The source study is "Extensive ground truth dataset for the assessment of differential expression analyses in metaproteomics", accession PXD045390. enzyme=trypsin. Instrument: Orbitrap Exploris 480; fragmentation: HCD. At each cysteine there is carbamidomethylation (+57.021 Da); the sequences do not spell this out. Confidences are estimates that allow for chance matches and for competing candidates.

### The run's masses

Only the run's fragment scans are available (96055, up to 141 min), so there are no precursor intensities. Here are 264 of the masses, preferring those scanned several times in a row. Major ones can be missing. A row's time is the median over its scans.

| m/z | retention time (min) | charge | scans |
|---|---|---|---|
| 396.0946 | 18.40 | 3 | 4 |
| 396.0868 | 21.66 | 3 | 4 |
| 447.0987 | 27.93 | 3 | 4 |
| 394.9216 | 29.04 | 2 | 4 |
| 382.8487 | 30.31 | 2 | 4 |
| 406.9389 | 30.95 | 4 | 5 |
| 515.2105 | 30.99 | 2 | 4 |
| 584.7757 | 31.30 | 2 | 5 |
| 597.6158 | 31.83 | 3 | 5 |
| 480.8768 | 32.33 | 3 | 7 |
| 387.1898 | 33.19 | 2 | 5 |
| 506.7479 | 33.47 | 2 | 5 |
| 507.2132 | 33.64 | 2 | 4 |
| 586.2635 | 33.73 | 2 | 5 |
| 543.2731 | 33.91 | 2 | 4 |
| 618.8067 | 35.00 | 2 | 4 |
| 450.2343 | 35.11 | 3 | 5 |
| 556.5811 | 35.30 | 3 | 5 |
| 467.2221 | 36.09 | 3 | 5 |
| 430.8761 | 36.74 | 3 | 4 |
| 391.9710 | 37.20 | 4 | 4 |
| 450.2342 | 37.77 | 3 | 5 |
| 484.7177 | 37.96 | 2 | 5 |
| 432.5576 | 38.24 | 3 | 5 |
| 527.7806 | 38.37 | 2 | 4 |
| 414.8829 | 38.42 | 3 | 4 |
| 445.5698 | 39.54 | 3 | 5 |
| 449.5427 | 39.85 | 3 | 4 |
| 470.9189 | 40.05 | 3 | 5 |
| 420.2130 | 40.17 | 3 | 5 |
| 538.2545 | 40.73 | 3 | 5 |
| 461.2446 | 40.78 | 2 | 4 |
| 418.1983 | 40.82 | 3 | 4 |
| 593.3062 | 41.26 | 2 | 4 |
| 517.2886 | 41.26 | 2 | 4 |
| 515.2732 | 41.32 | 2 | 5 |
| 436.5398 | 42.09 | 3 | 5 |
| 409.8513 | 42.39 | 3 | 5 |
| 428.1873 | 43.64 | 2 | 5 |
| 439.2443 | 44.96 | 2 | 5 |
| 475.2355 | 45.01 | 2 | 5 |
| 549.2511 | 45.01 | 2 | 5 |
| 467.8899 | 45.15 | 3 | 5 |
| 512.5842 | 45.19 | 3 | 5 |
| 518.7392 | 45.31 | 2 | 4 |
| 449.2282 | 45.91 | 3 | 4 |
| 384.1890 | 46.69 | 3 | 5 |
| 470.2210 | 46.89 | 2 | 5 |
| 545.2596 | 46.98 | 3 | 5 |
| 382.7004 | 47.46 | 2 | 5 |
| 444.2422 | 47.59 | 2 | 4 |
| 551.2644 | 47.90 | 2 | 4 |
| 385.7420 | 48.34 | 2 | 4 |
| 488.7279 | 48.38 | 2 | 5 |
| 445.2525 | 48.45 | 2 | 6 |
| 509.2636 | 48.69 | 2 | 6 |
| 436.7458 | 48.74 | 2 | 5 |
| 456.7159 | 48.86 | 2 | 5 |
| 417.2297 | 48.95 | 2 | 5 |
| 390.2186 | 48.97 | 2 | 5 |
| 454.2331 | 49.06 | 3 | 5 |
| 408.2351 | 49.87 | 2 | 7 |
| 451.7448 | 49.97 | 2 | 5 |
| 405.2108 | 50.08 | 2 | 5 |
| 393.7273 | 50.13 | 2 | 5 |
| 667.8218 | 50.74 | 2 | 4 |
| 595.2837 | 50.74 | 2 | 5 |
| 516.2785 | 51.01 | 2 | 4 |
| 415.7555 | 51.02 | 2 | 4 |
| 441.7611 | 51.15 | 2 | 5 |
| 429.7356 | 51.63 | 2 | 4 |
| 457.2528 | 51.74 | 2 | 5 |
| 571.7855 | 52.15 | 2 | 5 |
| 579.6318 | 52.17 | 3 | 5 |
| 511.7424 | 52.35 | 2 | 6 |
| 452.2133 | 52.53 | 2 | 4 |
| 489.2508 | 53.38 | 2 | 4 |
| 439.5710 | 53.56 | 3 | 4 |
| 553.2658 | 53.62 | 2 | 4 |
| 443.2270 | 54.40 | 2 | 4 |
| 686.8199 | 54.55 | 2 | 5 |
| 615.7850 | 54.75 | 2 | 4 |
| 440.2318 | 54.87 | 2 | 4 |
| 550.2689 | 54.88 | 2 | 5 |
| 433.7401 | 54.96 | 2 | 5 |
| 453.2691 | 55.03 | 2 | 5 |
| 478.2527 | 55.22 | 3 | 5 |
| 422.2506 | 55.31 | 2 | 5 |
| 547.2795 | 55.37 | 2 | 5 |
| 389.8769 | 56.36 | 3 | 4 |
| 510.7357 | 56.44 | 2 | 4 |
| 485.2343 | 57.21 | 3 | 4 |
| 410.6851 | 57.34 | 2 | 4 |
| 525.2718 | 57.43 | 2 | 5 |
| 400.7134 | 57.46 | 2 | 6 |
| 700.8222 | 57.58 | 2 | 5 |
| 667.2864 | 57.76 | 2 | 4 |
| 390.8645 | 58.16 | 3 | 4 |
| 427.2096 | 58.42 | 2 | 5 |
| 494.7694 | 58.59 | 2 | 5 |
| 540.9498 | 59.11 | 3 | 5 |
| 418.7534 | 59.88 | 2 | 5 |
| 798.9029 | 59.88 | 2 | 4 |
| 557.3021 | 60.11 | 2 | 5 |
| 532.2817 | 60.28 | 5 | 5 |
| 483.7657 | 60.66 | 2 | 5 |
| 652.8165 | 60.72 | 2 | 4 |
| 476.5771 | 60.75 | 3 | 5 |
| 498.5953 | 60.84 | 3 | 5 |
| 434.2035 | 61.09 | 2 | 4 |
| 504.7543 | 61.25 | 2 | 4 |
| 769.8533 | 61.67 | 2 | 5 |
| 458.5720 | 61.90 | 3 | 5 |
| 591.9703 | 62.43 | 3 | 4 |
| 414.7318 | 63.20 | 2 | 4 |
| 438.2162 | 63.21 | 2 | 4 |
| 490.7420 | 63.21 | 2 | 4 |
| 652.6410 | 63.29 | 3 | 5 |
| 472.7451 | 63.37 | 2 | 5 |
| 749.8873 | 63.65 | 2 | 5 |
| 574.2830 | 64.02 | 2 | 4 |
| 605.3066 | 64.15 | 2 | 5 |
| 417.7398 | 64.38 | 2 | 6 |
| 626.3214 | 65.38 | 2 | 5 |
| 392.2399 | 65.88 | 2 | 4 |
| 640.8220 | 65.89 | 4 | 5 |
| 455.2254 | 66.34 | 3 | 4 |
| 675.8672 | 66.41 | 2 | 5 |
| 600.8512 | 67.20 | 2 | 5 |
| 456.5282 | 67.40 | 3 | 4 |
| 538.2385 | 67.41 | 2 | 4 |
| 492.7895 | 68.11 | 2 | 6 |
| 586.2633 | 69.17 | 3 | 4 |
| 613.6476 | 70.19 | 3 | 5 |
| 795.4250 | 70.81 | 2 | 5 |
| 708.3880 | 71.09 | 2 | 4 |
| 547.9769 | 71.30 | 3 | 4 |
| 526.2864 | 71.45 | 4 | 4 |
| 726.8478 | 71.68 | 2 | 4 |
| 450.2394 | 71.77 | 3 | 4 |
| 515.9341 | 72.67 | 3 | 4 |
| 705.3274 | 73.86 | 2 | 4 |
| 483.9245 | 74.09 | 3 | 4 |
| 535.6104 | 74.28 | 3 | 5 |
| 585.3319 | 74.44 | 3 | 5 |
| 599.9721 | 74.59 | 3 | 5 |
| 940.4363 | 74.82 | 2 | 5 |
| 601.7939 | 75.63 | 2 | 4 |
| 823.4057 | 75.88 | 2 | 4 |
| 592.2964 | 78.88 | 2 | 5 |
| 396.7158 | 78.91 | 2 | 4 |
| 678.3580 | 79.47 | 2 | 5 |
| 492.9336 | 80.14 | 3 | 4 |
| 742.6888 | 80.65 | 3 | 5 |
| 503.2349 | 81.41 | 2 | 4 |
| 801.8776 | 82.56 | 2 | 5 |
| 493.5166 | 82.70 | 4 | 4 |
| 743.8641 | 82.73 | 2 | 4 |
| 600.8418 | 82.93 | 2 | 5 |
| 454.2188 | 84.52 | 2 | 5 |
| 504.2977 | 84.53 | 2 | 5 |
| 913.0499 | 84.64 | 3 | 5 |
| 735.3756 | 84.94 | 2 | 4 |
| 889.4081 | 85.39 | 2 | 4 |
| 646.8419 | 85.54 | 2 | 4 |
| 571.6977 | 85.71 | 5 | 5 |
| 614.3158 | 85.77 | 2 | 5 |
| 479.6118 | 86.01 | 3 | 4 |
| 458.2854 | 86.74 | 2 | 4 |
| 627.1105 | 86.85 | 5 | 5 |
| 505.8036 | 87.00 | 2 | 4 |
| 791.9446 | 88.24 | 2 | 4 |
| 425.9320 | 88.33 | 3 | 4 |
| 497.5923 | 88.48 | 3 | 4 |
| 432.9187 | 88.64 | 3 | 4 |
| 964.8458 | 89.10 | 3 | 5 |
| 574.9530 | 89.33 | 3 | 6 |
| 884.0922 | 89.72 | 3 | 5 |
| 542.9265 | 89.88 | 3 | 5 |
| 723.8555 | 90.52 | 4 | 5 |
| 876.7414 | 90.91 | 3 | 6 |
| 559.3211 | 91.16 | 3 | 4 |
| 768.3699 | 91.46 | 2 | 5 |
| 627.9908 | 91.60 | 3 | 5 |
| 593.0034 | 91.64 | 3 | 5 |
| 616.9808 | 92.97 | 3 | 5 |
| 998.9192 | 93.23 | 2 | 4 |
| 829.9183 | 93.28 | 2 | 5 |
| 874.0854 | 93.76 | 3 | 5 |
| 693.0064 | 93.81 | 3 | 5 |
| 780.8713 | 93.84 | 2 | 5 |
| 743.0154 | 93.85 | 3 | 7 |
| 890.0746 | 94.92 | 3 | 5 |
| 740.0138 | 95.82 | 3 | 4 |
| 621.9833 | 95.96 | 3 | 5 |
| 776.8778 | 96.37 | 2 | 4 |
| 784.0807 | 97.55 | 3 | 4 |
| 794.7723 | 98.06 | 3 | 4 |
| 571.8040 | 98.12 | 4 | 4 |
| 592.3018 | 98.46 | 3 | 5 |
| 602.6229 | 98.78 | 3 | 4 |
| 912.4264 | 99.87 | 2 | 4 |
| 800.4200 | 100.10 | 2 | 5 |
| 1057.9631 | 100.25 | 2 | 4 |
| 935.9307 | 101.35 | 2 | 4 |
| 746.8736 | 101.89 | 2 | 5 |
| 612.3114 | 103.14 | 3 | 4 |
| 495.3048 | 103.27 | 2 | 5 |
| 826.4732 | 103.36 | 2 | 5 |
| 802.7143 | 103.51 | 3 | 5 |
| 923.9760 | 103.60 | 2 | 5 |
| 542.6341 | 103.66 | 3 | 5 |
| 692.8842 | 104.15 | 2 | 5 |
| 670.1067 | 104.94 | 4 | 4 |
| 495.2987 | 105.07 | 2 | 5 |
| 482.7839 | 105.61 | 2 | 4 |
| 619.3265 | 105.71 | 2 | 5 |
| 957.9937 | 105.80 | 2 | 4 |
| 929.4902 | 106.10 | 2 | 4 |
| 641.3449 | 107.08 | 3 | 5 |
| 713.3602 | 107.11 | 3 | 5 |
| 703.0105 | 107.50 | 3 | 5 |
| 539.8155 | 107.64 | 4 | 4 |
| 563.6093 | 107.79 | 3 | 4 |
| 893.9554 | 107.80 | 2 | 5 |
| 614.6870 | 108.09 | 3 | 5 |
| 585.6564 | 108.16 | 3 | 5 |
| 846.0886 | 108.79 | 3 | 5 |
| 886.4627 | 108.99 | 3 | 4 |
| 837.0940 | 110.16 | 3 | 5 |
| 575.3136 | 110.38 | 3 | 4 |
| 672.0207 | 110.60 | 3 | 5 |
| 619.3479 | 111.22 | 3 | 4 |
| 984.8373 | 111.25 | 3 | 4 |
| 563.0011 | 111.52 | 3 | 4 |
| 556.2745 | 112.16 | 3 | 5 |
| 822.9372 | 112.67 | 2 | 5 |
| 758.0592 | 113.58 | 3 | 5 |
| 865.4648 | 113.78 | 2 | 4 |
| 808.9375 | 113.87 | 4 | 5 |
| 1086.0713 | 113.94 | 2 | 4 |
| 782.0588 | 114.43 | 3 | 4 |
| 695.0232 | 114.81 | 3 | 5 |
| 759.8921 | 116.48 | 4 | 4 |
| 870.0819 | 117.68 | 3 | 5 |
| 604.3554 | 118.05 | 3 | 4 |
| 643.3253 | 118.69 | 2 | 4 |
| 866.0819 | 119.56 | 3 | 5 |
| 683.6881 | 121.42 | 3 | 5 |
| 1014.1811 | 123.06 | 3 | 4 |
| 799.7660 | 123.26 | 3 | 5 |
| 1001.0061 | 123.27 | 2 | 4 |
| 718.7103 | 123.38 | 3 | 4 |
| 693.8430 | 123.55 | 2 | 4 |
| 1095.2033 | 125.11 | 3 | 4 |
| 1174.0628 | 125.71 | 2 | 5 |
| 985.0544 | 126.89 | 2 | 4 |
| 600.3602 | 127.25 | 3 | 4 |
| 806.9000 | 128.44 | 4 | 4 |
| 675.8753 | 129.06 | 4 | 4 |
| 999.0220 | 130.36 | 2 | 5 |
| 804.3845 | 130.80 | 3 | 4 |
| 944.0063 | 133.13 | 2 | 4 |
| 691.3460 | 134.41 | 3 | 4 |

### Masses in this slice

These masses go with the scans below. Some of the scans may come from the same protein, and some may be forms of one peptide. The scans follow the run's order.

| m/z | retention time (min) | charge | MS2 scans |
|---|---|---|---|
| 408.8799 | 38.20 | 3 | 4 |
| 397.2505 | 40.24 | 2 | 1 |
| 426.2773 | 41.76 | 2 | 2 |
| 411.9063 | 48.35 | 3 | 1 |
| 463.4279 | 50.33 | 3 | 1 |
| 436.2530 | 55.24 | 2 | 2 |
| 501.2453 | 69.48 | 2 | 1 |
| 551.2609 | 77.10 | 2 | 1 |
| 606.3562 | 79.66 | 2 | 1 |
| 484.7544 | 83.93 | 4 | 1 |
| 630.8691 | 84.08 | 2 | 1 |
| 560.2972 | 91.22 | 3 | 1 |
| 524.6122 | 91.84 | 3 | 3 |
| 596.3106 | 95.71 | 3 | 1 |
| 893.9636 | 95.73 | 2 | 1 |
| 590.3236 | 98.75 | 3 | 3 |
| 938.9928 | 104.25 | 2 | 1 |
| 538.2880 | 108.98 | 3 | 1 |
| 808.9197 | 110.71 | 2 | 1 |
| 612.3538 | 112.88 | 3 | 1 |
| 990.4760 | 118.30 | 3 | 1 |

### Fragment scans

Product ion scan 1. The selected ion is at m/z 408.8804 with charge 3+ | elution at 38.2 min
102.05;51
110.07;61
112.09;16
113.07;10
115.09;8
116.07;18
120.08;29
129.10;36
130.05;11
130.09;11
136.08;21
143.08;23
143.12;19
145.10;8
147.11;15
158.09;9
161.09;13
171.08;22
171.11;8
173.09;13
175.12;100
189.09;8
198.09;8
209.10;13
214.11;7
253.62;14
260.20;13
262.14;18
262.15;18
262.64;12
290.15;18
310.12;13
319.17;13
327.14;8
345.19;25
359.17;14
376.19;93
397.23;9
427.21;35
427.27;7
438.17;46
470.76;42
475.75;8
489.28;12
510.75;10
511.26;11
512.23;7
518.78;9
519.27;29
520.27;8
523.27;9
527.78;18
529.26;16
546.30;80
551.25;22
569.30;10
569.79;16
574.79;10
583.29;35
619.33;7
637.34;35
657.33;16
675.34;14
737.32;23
Shortlist: no confident match

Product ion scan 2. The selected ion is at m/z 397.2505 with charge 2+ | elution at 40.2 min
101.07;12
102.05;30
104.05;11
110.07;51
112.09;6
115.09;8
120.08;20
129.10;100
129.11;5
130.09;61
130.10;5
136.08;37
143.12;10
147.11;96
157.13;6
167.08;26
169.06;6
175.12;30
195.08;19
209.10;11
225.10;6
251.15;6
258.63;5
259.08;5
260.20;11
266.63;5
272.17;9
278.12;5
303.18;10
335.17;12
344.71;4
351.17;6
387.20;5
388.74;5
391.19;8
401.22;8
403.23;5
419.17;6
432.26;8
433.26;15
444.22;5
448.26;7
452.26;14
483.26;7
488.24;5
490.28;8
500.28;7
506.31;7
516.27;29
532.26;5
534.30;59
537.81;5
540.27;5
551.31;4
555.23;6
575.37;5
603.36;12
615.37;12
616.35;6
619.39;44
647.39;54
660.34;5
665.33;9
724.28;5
Shortlist: unknown

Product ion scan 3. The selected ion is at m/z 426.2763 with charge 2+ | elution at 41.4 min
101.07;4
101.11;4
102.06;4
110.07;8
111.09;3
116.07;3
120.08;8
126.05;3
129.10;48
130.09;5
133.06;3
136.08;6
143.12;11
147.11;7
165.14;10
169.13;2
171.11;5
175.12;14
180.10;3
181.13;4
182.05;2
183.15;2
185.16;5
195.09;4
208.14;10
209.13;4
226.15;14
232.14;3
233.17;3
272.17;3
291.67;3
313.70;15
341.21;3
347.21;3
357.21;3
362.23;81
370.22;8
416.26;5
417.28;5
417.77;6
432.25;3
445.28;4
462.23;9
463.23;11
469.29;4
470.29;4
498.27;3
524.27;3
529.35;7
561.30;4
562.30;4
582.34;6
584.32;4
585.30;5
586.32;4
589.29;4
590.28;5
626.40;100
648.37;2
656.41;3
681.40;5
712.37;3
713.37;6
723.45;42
Shortlist:
#1 KPPLAGIR: probable
Protein: L-carnitine dehydrogenase-like protein (RL3337, Q1ME03, Rhizobium johnstonii)
Identified fragments: y6+ = 626.40; y7++ = 362.23; y7+ = 723.45; y6++ = 313.70; y1+ = 175.12; b2+ = 226.15; internal GI-CO = 143.12; b2-H2O+ = 208.14; y5+ = 529.35; parent-NH3++ = 417.77; internal GI = 171.11; y4+ = 416.26; parent-H2O++ = 417.28; b2-NH3+ = 209.13; a1+ = 101.11
Looks chimeric with: RGGVVDQVDATR/3 at m/z 424.89, with y3+ = 347.21; b4+ = 370.22; y4+ = 462.23; b5+ = 469.29; y5+ = 561.30; b6+ = 584.32; b7+ = 712.37

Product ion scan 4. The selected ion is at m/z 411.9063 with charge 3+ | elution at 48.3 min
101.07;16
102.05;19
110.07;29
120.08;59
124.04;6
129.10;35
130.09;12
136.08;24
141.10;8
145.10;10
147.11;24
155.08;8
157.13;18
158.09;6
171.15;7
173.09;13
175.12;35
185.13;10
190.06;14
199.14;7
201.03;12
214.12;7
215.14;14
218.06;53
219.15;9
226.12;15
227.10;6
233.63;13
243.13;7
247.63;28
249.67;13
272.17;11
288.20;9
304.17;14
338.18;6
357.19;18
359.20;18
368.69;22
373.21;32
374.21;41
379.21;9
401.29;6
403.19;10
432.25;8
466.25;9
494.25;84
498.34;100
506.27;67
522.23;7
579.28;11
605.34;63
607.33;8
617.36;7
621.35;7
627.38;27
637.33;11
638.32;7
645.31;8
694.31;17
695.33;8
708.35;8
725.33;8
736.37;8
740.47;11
Shortlist:
#1 RAEHLEPLLR: uncertain
#2 RAEHLEPILR: uncertain
Mass alone cannot separate the I and L versions.
Protein: histidine kinase (RL0999, Q1MKK9, Rhizobium johnstonii)
Identified fragments (best match): y4+ = 498.34; b4+ = 494.25; y1+ = 175.12; imm(H) = 110.07; b4++ = 247.63; y5+ = 627.38; b6++ = 368.69; imm(E) = 102.05; b3+ = 357.19; b5++ = 304.17; y4++ = 249.67; y6+ = 740.47; y2+ = 288.20; a4+ = 466.25; b6+ = 736.37; b5+ = 607.33; parent++ = 617.36; y3+ = 401.29; y1-NH3+ = 158.09

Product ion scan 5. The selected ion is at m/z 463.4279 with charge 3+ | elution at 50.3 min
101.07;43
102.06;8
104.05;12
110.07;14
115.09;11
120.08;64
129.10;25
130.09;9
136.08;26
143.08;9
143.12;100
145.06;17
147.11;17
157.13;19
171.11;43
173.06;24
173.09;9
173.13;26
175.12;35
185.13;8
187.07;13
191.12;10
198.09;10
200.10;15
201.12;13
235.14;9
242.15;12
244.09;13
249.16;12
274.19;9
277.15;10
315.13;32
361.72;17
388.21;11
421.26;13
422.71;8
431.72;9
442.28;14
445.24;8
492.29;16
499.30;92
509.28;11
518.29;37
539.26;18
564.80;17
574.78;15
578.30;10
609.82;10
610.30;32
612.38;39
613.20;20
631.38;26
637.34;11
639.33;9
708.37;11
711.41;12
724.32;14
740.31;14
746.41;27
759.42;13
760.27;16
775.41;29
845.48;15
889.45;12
Shortlist: no peptide assigned

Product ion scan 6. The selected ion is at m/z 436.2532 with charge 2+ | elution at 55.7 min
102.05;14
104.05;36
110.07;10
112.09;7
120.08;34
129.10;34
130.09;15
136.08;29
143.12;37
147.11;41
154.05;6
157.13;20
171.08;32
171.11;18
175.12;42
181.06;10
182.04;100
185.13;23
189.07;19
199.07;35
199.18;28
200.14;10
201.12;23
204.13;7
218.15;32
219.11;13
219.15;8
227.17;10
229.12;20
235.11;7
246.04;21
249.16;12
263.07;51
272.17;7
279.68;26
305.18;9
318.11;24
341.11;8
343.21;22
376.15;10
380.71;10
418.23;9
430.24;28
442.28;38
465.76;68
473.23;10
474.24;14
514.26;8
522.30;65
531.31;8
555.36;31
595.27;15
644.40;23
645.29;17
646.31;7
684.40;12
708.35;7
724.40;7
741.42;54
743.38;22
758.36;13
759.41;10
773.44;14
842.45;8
Shortlist: unassigned
Several fragments fit a peptide of similar m/z: MGELVAPR/2 at m/z 436.74, with y1+ = 175.12; b2+ = 189.07; y2+ = 272.17; b3+ = 318.11; y3+ = 343.21; y4+ = 442.28; y5+ = 555.36; y6+ = 684.40; y7+ = 741.42

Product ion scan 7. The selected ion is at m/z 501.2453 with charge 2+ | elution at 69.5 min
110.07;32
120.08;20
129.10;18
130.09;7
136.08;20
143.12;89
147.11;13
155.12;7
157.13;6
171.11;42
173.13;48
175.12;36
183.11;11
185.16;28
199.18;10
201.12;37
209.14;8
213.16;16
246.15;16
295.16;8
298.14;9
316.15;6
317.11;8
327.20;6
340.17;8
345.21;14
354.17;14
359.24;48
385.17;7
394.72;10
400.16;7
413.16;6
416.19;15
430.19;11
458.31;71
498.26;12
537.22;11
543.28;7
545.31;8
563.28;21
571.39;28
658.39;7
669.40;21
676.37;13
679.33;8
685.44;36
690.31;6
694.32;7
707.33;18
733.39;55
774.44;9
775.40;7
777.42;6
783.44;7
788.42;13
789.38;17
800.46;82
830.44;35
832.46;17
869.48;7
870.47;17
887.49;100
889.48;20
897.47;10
Shortlist: no confident match

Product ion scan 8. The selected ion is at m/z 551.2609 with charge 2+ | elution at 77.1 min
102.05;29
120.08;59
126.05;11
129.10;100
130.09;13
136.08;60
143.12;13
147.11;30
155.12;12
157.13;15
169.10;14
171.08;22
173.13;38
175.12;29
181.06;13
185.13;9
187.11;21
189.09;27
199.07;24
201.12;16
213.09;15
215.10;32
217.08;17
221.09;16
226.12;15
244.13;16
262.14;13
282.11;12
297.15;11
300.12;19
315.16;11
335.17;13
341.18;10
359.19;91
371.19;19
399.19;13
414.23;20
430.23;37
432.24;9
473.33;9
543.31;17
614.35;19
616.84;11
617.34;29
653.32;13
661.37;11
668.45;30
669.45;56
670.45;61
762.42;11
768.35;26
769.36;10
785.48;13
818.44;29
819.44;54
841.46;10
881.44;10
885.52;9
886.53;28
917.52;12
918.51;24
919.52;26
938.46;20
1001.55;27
Shortlist:
#1 YGLDYDSLR: probable
Protein: L-carnitine dehydrogenase-like protein (RL3337, Q1ME03, Rhizobium johnstonii)
Identified fragments: imm(Y) = 136.08; y1+ = 175.12; y6+ = 768.35; y8+ = 938.46; b2+ = 221.09; y5+ = 653.32; y7+ = 881.44
Looks chimeric with: ESTVADKVGFALAPDK/3 at m/z 549.96, with y1+ = 147.11; b2+ = 217.08; y2+ = 262.14; y3+ = 359.19; y4+ = 430.23; y5+ = 543.31; y6+ = 614.35; y8+ = 818.44; y9+ = 917.52

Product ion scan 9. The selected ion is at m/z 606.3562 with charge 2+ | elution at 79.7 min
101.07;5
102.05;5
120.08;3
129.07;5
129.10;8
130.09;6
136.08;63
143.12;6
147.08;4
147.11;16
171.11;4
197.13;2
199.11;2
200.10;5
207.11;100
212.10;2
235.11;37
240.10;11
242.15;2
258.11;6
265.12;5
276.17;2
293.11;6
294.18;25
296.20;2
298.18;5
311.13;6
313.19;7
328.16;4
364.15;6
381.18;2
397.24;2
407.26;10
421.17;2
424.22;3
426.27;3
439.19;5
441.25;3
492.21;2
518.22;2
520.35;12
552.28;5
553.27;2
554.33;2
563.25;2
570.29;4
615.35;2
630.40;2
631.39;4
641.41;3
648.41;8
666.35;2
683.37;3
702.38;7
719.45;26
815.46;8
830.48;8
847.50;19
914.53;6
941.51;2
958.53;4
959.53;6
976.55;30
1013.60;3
Shortlist:
#1 TPVVLSETPLR: probable
Protein: L-carnitine dehydrogenase-like protein (RL3337, Q1ME03, Rhizobium johnstonii)
Identified fragments: y7+ = 815.46; y6+ = 702.38; y8+ = 914.53; imm(E) = 102.05; b3+ = 298.18; a2+ = 171.11; y9+ = 1013.60; b2+ = 199.11; b4+ = 397.24; y5+ = 615.35
Looks chimeric with: AYEQAQLIFK/2 at m/z 605.83, with y1+ = 147.11; b2+ = 235.11; y2+ = 294.18; b3+ = 364.15; y3+ = 407.26; b4+ = 492.21; y4+ = 520.35; b5+ = 563.25; y6+ = 719.45; y7+ = 847.50; y8+ = 976.55

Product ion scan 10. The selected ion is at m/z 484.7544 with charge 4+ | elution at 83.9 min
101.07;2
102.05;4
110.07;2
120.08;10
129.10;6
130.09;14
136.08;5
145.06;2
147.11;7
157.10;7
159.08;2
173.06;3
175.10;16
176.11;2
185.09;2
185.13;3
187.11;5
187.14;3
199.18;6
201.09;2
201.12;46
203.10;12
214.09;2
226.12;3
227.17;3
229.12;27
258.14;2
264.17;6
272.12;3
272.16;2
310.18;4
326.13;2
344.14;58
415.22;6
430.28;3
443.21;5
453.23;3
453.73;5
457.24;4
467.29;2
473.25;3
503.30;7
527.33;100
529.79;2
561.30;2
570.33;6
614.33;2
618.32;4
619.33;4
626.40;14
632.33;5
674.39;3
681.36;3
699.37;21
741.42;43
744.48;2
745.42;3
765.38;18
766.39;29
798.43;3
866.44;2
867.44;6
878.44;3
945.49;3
Shortlist:
#1 LGEHQAEILAELAEREK: probable
Protein: L-carnitine dehydrogenase-like protein (RL3337, Q1ME03, Rhizobium johnstonii)
Identified fragments: y1-NH3+ = 130.09; y1+ = 147.11; y1-H2O+ = 129.10; y5+ = 632.33; imm(E) = 102.05; y8++ = 473.25; y6+ = 745.42; b8+ = 878.44; y8+ = 945.49; y2-H2O+ = 258.14; y4+ = 561.30; a3+ = 272.16; imm(Q) = 101.07; y5-H2O+ = 614.33; imm(H) = 110.07; y9++ = 529.79
Looks chimeric with: DGVEIFYK/2 at m/z 485.75, with b2+ = 173.06; b3+ = 272.12; y2+ = 310.18; y3+ = 457.24; y4+ = 570.33; y5+ = 699.37; y6+ = 798.43

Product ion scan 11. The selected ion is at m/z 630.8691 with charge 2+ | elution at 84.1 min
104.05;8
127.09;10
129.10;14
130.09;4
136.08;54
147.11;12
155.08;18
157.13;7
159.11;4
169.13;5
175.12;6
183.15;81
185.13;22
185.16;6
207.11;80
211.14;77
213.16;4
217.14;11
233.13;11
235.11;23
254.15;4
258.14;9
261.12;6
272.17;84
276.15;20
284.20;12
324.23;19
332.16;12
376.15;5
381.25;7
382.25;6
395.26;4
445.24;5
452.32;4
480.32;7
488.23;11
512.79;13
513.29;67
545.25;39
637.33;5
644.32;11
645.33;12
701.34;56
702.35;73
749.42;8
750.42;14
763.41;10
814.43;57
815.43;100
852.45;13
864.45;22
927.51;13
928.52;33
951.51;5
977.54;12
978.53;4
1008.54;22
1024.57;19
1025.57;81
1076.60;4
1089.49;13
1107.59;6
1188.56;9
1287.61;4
Shortlist:
#1 IAVLTGGNFVAAK: probable
Protein: N-methyl-l-tryptophan oxidase (RL3318, Q1ME22, Rhizobium johnstonii)
Identified fragments: b11-H2O+ = 1025.57; y9+ = 864.45; b2+ = 185.13; y1-H2O+ = 129.10; y10+ = 977.54; b3+ = 284.20; y1+ = 147.11; y8+ = 763.41; b5-H2O+ = 480.32; a2+ = 157.13; y1-NH3+ = 130.09
Looks chimeric with: AYPLLGVGPDEK/2 at m/z 629.84, with b2+ = 235.11; y2+ = 276.15; b3+ = 332.16; b4+ = 445.24; y4+ = 488.23; y5+ = 545.25; y6+ = 644.32; y7+ = 701.34; y8+ = 814.43; y9+ = 927.51; y10+ = 1024.57

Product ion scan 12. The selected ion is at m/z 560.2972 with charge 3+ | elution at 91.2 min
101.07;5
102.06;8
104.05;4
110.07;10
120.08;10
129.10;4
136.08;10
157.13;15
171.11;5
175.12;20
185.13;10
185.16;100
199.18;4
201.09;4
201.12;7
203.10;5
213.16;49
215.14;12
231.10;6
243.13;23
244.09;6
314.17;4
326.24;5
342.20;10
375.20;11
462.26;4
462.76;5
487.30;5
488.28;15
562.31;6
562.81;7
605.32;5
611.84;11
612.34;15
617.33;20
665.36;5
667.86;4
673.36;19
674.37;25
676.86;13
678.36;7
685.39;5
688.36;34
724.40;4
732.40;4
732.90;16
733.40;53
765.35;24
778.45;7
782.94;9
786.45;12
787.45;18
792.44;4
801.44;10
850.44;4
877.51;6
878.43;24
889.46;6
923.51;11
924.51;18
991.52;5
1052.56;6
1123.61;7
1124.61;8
Shortlist:
#1 LGEHQAEILAELAER: secure
Protein: L-carnitine dehydrogenase-like protein (RL3337, Q1ME03, Rhizobium johnstonii)
Identified fragments: y6+ = 688.36; b7+ = 765.35; b8+ = 878.43; y5+ = 617.33; y1+ = 175.12; y4+ = 488.28; y3+ = 375.20; y7+ = 801.44; imm(H) = 110.07; imm(E) = 102.06; imm(Q) = 101.07; b2+ = 171.11; b9+ = 991.52; internal AEI = 314.17; a8+ = 850.44
Looks chimeric with: LVLEVAQHLGENVVR/3 at m/z 559.32, with b2+ = 213.16; b3+ = 326.24; y4+ = 487.30; y6+ = 673.36; y7+ = 786.45; y8+ = 923.51

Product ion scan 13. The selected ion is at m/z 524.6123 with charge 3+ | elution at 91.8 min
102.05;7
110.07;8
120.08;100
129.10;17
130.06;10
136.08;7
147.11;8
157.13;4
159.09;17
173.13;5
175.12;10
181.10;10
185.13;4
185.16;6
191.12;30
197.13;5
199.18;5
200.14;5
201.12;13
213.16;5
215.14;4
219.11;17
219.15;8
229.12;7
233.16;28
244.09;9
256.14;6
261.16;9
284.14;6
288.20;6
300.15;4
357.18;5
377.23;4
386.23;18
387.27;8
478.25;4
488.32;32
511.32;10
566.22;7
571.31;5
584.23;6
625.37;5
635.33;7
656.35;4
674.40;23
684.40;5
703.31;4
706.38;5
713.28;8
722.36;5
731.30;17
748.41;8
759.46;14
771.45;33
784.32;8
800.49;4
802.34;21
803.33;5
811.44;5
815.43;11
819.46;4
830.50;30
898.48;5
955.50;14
Shortlist: unidentified

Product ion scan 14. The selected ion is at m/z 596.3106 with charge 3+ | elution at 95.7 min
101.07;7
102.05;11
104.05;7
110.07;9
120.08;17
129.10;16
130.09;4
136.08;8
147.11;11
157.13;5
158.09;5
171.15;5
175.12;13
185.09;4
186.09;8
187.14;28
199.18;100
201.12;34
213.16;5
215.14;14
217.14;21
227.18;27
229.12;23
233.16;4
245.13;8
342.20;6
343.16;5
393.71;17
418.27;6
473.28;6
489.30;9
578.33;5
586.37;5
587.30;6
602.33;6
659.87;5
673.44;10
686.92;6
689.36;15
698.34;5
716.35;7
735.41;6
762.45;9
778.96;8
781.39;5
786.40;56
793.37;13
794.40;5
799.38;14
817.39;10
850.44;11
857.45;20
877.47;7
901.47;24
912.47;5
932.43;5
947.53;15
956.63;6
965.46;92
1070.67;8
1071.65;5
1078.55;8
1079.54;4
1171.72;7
Shortlist:
#1 TLGSDIETIAPSELGQR: secure
Protein: N-methyl-l-tryptophan oxidase (RL3318, Q1ME22, Rhizobium johnstonii)
Identified fragments: a2+ = 187.14; y8+ = 857.45; y7++ = 393.71; y6+ = 689.36; b2+ = 215.14; b8-H2O+ = 799.38; y1+ = 175.12; imm(E) = 102.05; b8+ = 817.39; imm(Q) = 101.07; b7+ = 716.35; y4+ = 473.28; b6+ = 587.30; y5+ = 602.33; y1-NH3+ = 158.09; b7-H2O+ = 698.34; b9-H2O+ = 912.47
Looks chimeric with: VENASLTNGILSVALKR/3 at m/z 595.68, with b2+ = 229.12; b3+ = 343.16; y9+ = 956.63; y10+ = 1070.67; y11+ = 1171.72

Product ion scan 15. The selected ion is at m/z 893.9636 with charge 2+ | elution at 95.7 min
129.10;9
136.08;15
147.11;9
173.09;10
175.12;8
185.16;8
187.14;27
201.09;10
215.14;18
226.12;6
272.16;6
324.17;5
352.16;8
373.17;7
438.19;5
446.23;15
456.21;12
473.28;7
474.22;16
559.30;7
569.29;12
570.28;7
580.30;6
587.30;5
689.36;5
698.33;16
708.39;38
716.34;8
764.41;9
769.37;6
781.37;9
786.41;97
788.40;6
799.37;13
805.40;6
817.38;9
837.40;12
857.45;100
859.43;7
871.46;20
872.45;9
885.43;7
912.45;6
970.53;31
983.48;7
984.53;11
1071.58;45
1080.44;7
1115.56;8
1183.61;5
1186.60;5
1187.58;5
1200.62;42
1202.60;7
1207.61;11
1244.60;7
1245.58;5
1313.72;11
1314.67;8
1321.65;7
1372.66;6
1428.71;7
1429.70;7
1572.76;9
The same neutral mass as scan 14, at another charge and at about the same time. Recurring here: that scan's b2+, b6+, b7+, b8+, y1+, y4+, y6+ and y8+.
Shortlist:
#1 TLGSDIETIAPSELGQR: secure
Protein: N-methyl-l-tryptophan oxidase (RL3318, Q1ME22, Rhizobium johnstonii)
Identified fragments: y8+ = 857.45; y7+ = 786.41; y10+ = 1071.58; y11+ = 1200.62; y9+ = 970.53; a2+ = 187.14; b2+ = 215.14; b5+ = 474.22; b7-H2O+ = 698.33; a5+ = 446.23; b8-H2O+ = 799.37; b5-H2O+ = 456.21; b6-H2O+ = 569.29; y12+ = 1313.72; b8+ = 817.38; y15+ = 1572.76; b7+ = 716.34; y1+ = 175.12; internal LGSD = 373.17; y4+ = 473.28; y13+ = 1428.71; b3+ = 272.16; b9-H2O+ = 912.45; y6+ = 689.36; b6+ = 587.30; y11-NH3+ = 1183.61

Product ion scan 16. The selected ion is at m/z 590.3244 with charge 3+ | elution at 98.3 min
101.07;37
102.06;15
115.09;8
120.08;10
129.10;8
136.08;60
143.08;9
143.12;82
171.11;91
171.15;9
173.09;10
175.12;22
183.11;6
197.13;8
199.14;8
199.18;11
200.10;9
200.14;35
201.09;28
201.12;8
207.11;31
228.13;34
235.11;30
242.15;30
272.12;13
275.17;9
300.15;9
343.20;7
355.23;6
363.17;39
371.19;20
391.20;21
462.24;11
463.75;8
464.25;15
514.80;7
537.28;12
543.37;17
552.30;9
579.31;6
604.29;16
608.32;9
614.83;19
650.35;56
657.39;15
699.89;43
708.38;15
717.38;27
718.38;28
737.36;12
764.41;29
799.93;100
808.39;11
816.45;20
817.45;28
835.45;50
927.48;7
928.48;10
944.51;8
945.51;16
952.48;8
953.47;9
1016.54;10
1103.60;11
Shortlist:
#1 VAAEVAAEQIEDLVRR: secure
Protein: Methylenetetrahydrofolate reductase (metF, Q1ME09, Rhizobium johnstonii)
Identified fragments: y14++ = 799.93; b2+ = 171.11; a2+ = 143.12; y11++ = 650.35; y15++ = 835.45; y12++ = 699.89; imm(Q) = 101.07; b3+ = 242.15; y13++ = 764.41; internal AE = 201.09; y1+ = 175.12; b4+ = 371.19; y10++ = 614.83; y4+ = 543.37; imm(E) = 102.06; internal AAE = 272.12; internal AE-CO = 173.09; internal AA = 143.08; internal AEV = 300.15; internal AA-CO = 115.09; a4+ = 343.20; y8++ = 514.80; y9++ = 579.31
Looks chimeric with: LTFETQELAEAYAQR/3 at m/z 590.63, with y4+ = 537.28; y5+ = 608.32; y6+ = 737.36; y7+ = 808.39

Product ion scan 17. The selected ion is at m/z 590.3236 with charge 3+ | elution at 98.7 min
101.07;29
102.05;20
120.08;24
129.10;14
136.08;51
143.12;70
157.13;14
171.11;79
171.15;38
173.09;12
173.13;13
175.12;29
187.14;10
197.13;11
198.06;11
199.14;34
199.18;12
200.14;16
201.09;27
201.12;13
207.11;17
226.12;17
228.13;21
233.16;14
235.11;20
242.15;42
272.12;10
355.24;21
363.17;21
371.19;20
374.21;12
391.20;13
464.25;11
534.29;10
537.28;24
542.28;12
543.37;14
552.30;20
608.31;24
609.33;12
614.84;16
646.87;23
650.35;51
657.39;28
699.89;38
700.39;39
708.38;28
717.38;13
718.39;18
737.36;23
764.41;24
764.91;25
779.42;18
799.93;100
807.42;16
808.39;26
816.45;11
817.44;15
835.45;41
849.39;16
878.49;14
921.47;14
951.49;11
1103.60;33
The same precursor as scan 16 and at about the same time. The peaks in common include scan 16's y1+, y4+, y10++, y11++, y12++, y13++, y14++ and y15++.
Shortlist:
#1 VAAEVAAEQIEDLVRR: secure
Protein: Methylenetetrahydrofolate reductase (metF, Q1ME09, Rhizobium johnstonii)
Identified fragments: y14++ = 799.93; b2+ = 171.11; a2+ = 143.12; y11++ = 650.35; b3+ = 242.15; y15++ = 835.45; y12++ isotope = 700.39; y12++ = 699.89; y1+ = 175.12; imm(Q) = 101.07; y13++ isotope = 764.91; y13++ = 764.41; imm(E) = 102.05; b4+ = 371.19; y10++ = 614.84; y4+ = 543.37; internal AAE = 272.12
Looks chimeric with: VVIQLLPQVAPEHVAR/3 at m/z 590.35, with b2+ = 199.14; y6+ = 708.38; y7+ = 779.42; y8+ = 878.49; y10+ = 1103.60

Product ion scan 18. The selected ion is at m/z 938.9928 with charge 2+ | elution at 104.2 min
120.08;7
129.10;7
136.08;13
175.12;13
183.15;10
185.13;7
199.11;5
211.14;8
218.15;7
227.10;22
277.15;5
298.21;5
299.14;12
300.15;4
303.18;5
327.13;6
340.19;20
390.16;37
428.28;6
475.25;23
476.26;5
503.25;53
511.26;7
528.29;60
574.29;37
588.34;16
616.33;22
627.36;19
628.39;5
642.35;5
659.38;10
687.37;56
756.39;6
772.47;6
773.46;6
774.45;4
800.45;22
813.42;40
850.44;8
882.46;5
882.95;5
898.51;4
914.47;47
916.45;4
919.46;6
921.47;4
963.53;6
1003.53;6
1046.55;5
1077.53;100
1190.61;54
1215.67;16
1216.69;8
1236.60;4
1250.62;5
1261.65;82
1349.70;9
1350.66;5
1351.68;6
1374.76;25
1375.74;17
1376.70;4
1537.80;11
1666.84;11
Shortlist:
#1 IPEYIAIYTGEVPQQR: secure
Protein: TetR family transcriptional regulator (pRL120518, Q1M3U7, Rhizobium johnstonii)
Identified fragments: y9+ = 1077.53; y11+ = 1261.65; y4+ = 528.29; b6+ = 687.37; y10+ = 1190.61; b4+ = 503.25; y8+ = 914.47; y7+ = 813.42; internal PEYIA = 574.29; internal PEY = 390.16; y12+ = 1374.76; a4+ = 475.25; b5+ = 616.33; b7+ = 800.45; internal PE = 227.10; b3+ = 340.19; y5+ = 627.36; a5+ = 588.34; imm(Y) = 136.08; y1+ = 175.12; y13+ = 1537.80; y14+ = 1666.84; a2+ = 183.15; a6+ = 659.38; b12+ = 1349.70; b2+ = 211.14; internal IA = 185.13; y4-NH3+ = 511.26; b8+ = 963.53; y6+ = 756.39; internal YI = 277.15; internal IAI = 298.21; b11+ = 1250.62; y15++ = 882.46; y2+ = 303.18; internal PE-CO = 199.11; b9-H2O+ = 1046.55

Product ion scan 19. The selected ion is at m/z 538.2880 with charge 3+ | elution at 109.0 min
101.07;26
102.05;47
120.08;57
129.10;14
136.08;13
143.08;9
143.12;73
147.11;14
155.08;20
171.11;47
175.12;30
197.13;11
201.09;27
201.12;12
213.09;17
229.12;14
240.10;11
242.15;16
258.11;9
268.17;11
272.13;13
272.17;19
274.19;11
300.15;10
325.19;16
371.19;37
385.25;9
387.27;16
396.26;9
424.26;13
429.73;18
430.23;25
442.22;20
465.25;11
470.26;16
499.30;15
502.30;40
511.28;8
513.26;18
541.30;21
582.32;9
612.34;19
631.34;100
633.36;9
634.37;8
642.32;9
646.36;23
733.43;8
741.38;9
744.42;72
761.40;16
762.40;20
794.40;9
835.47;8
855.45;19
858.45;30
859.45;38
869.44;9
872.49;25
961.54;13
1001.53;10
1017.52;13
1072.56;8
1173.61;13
Relative to scan 17, the neutral mass is about 156.11 Da lighter. Recurring here: scan 17's b2+, b3+, b4+ and y1+. Shifted by that mass: scan 17's y4+ to 387.27 (y3+ here).
Shortlist:
#1 VAAEVAAEQIEDLVR: secure
Protein: Methylenetetrahydrofolate reductase (metF, Q1ME09, Rhizobium johnstonii)
Identified fragments: y5+ = 631.34; a2+ = 143.12; y6+ = 744.42; b2+ = 171.11; imm(E) = 102.05; y4+ = 502.30; b4+ = 371.19; y1+ = 175.12; internal AE = 201.09; imm(Q) = 101.07; y7+ = 872.49; b6+ = 541.30; y7-NH3+ = 855.45; b7+ = 612.34; b5+ = 470.26; y3+ = 387.27; b3+ = 242.15; internal EV = 229.12; internal AAE = 272.13; internal EV-CO = 201.12; internal EQ-H2O = 240.10; y2+ = 274.19; internal AEV = 300.15; y8+ = 1001.53; internal AA = 143.08; b9+ = 869.44; b8+ = 741.38; internal EQ = 258.11; y9+ = 1072.56
Looks chimeric with: AVPGIGVSAPDFNLPR/3 at m/z 537.29, with b3+ = 268.17; y2+ = 272.17; b4+ = 325.19; y3+ = 385.25; y4+ = 499.30; y5+ = 646.36; y6+ = 761.40; y7+ = 858.45

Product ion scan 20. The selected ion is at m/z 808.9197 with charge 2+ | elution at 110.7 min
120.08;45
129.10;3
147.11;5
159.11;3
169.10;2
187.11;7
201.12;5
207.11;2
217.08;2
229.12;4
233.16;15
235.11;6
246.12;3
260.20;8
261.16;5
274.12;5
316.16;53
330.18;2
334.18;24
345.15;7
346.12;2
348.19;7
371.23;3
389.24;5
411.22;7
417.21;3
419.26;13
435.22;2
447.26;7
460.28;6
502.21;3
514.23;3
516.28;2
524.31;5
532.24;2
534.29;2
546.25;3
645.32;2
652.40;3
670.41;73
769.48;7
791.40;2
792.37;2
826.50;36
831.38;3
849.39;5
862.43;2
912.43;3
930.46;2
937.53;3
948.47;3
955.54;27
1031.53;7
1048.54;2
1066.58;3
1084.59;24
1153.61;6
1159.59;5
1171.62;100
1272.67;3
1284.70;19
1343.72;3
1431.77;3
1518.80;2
Shortlist:
#1 SWALQSDEILAEVR: probable
Protein: TetR family transcriptional regulator (pRL120518, Q1M3U7, Rhizobium johnstonii)
Identified fragments: b3+ = 345.15; y9+ = 1031.53; y10+ = 1159.59; b2+ = 274.12; a2+ = 246.12; y11+ = 1272.67; y12+ = 1343.72; y9++ = 516.28
Looks chimeric with: VSFISEEGVPLAELK/2 at m/z 809.44, with y1+ = 147.11; b2+ = 187.11; y2+ = 260.20; b3+ = 334.18; y3+ = 389.24; b4+ = 447.26; y4+ = 460.28; b5+ = 534.29; y6+ = 670.41; y7+ = 769.48; b7+ = 792.37; y8+ = 826.50; b8+ = 849.39; b9+ = 948.47; y9+ = 955.54; y10+ = 1084.59; y11+ = 1171.62; y12+ = 1284.70; y13+ = 1431.77; y14+ = 1518.80

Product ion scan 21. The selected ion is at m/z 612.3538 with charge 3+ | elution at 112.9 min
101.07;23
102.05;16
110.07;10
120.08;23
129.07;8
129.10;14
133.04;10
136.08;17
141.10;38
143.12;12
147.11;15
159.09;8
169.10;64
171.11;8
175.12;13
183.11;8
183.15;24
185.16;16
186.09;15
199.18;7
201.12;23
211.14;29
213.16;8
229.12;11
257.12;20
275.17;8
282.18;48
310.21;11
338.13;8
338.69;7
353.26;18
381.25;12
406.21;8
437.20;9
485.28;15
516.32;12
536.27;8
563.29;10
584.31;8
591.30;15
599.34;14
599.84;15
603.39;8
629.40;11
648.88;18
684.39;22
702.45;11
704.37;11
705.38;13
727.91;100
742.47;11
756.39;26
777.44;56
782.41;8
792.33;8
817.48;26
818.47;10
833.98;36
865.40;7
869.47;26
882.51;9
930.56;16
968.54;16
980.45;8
Shortlist:
#1 APLVSAVLDNLGLSRPGR: secure
Protein: Methylenetetrahydrofolate reductase (metF, Q1ME09, Rhizobium johnstonii)
Identified fragments: y14++ = 727.91; b2+ = 169.10; y15++ = 777.44; b3+ = 282.18; a2+ = 141.10; y16++ = 833.98; y13++ = 684.39; a4+ = 353.26; y12++ = 648.88; y9++ = 485.28; y11++ isotope = 599.84; y11++ = 599.34; y1+ = 175.12; b4+ = 381.25; internal PLV = 310.21; y17++ = 882.51
Looks chimeric with: EPEVVDLANCLNAMGAK/3 at m/z 610.96, with y1+ = 147.11; y3+ = 275.17; y4+ = 406.21; y6+ = 591.30; y7+ = 704.37

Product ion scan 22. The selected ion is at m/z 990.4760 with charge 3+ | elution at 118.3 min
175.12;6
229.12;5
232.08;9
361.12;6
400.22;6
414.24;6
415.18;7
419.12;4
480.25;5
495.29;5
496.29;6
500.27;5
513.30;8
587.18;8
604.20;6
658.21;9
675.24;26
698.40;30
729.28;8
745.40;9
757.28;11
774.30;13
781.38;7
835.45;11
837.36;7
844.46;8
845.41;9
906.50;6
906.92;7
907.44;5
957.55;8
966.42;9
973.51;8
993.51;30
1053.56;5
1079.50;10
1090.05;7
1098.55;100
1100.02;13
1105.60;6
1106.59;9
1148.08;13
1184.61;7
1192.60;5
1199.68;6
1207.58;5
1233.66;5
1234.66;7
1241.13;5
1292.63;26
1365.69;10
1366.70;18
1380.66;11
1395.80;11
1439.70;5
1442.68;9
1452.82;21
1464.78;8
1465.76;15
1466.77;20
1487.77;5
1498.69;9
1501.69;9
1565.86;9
Shortlist:
#1 ACEENAVPSGAINTIEEMFAHPQVQAR: probable
Protein: L-carnitine dehydrogenase-like protein (RL3337, Q1ME03, Rhizobium johnstonii)
Identified fragments: y20++ = 1098.55; y6+ = 698.40; b6+ = 675.24; y21++ = 1148.08; b7+ = 774.30; y7+ = 835.45; b7-NH3+ = 757.28; b6-NH3+ = 658.21; b2+ = 232.08; y12+ = 1442.68; b5-NH3+ = 587.18; y10+ = 1184.61; y20-NH3++ = 1090.05; b3+ = 361.12; y8+ = 906.50; b5+ = 604.20; y1+ = 175.12; internal AINT = 400.22; y9+ = 1053.56; internal CEE = 419.12

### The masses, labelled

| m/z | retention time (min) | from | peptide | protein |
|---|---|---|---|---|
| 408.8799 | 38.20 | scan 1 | unlabelled | - |
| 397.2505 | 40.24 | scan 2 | unlabelled | - |
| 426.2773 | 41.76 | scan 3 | KPPLAGIR | L-carnitine dehydrogenase-like protein (Q1ME03) |
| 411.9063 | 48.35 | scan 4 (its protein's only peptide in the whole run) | RAEHLEPLLR (I or L uncertain) | histidine kinase (Q1MKK9) (rests on one peptide) |
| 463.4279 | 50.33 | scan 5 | unlabelled | - |
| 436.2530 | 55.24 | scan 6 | unlabelled | - |
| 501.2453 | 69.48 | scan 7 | unlabelled | - |
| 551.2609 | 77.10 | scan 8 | YGLDYDSLR | L-carnitine dehydrogenase-like protein (Q1ME03) |
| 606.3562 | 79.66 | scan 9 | TPVVLSETPLR | L-carnitine dehydrogenase-like protein (Q1ME03) |
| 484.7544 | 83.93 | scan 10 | LGEHQAEILAELAEREK | L-carnitine dehydrogenase-like protein (Q1ME03) |
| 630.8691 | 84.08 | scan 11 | IAVLTGGNFVAAK | N-methyl-l-tryptophan oxidase (Q1ME22) |
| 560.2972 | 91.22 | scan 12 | LGEHQAEILAELAER | L-carnitine dehydrogenase-like protein (Q1ME03) |
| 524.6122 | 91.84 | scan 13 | unlabelled | - |
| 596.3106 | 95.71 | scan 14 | TLGSDIETIAPSELGQR | N-methyl-l-tryptophan oxidase (Q1ME22) |
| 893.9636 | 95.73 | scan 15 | TLGSDIETIAPSELGQR | N-methyl-l-tryptophan oxidase (Q1ME22) |
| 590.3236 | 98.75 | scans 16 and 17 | VAAEVAAEQIEDLVRR | metF |
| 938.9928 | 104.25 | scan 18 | IPEYIAIYTGEVPQQR | TetR family transcriptional regulator (Q1M3U7) |
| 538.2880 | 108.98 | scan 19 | VAAEVAAEQIEDLVR | metF |
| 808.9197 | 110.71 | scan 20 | SWALQSDEILAEVR | TetR family transcriptional regulator (Q1M3U7) |
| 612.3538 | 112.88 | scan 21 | APLVSAVLDNLGLSRPGR | metF |
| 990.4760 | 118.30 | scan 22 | ACEENAVPSGAINTIEEMFAHPQVQAR | L-carnitine dehydrogenase-like protein (Q1ME03) |

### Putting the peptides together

- Scans 3, 8, 9, 10, 12 and 22: 6 peptides of L-carnitine dehydrogenase-like protein (RL3337, Q1ME03, Rhizobium johnstonii). These scans cover residues 8-15, 117-125, 317-343, 362-372 and 380-396 of its 405 residues.
- Scans 11, 14 and 15: 2 peptides of N-methyl-l-tryptophan oxidase (RL3318, Q1ME22, Rhizobium johnstonii). These scans cover residues 117-133 and 350-362 of its 396 residues.
- Scans 16, 17, 19 and 21: 3 peptides of Methylenetetrahydrofolate reductase (metF, Q1ME09, Rhizobium johnstonii). These scans cover residues 248-263 and 276-293 of its 302 residues.
- Scans 18 and 20: 2 peptides of TetR family transcriptional regulator (pRL120518, Q1M3U7, Rhizobium johnstonii). These scans cover residues 113-126 and 180-195 of its 209 residues.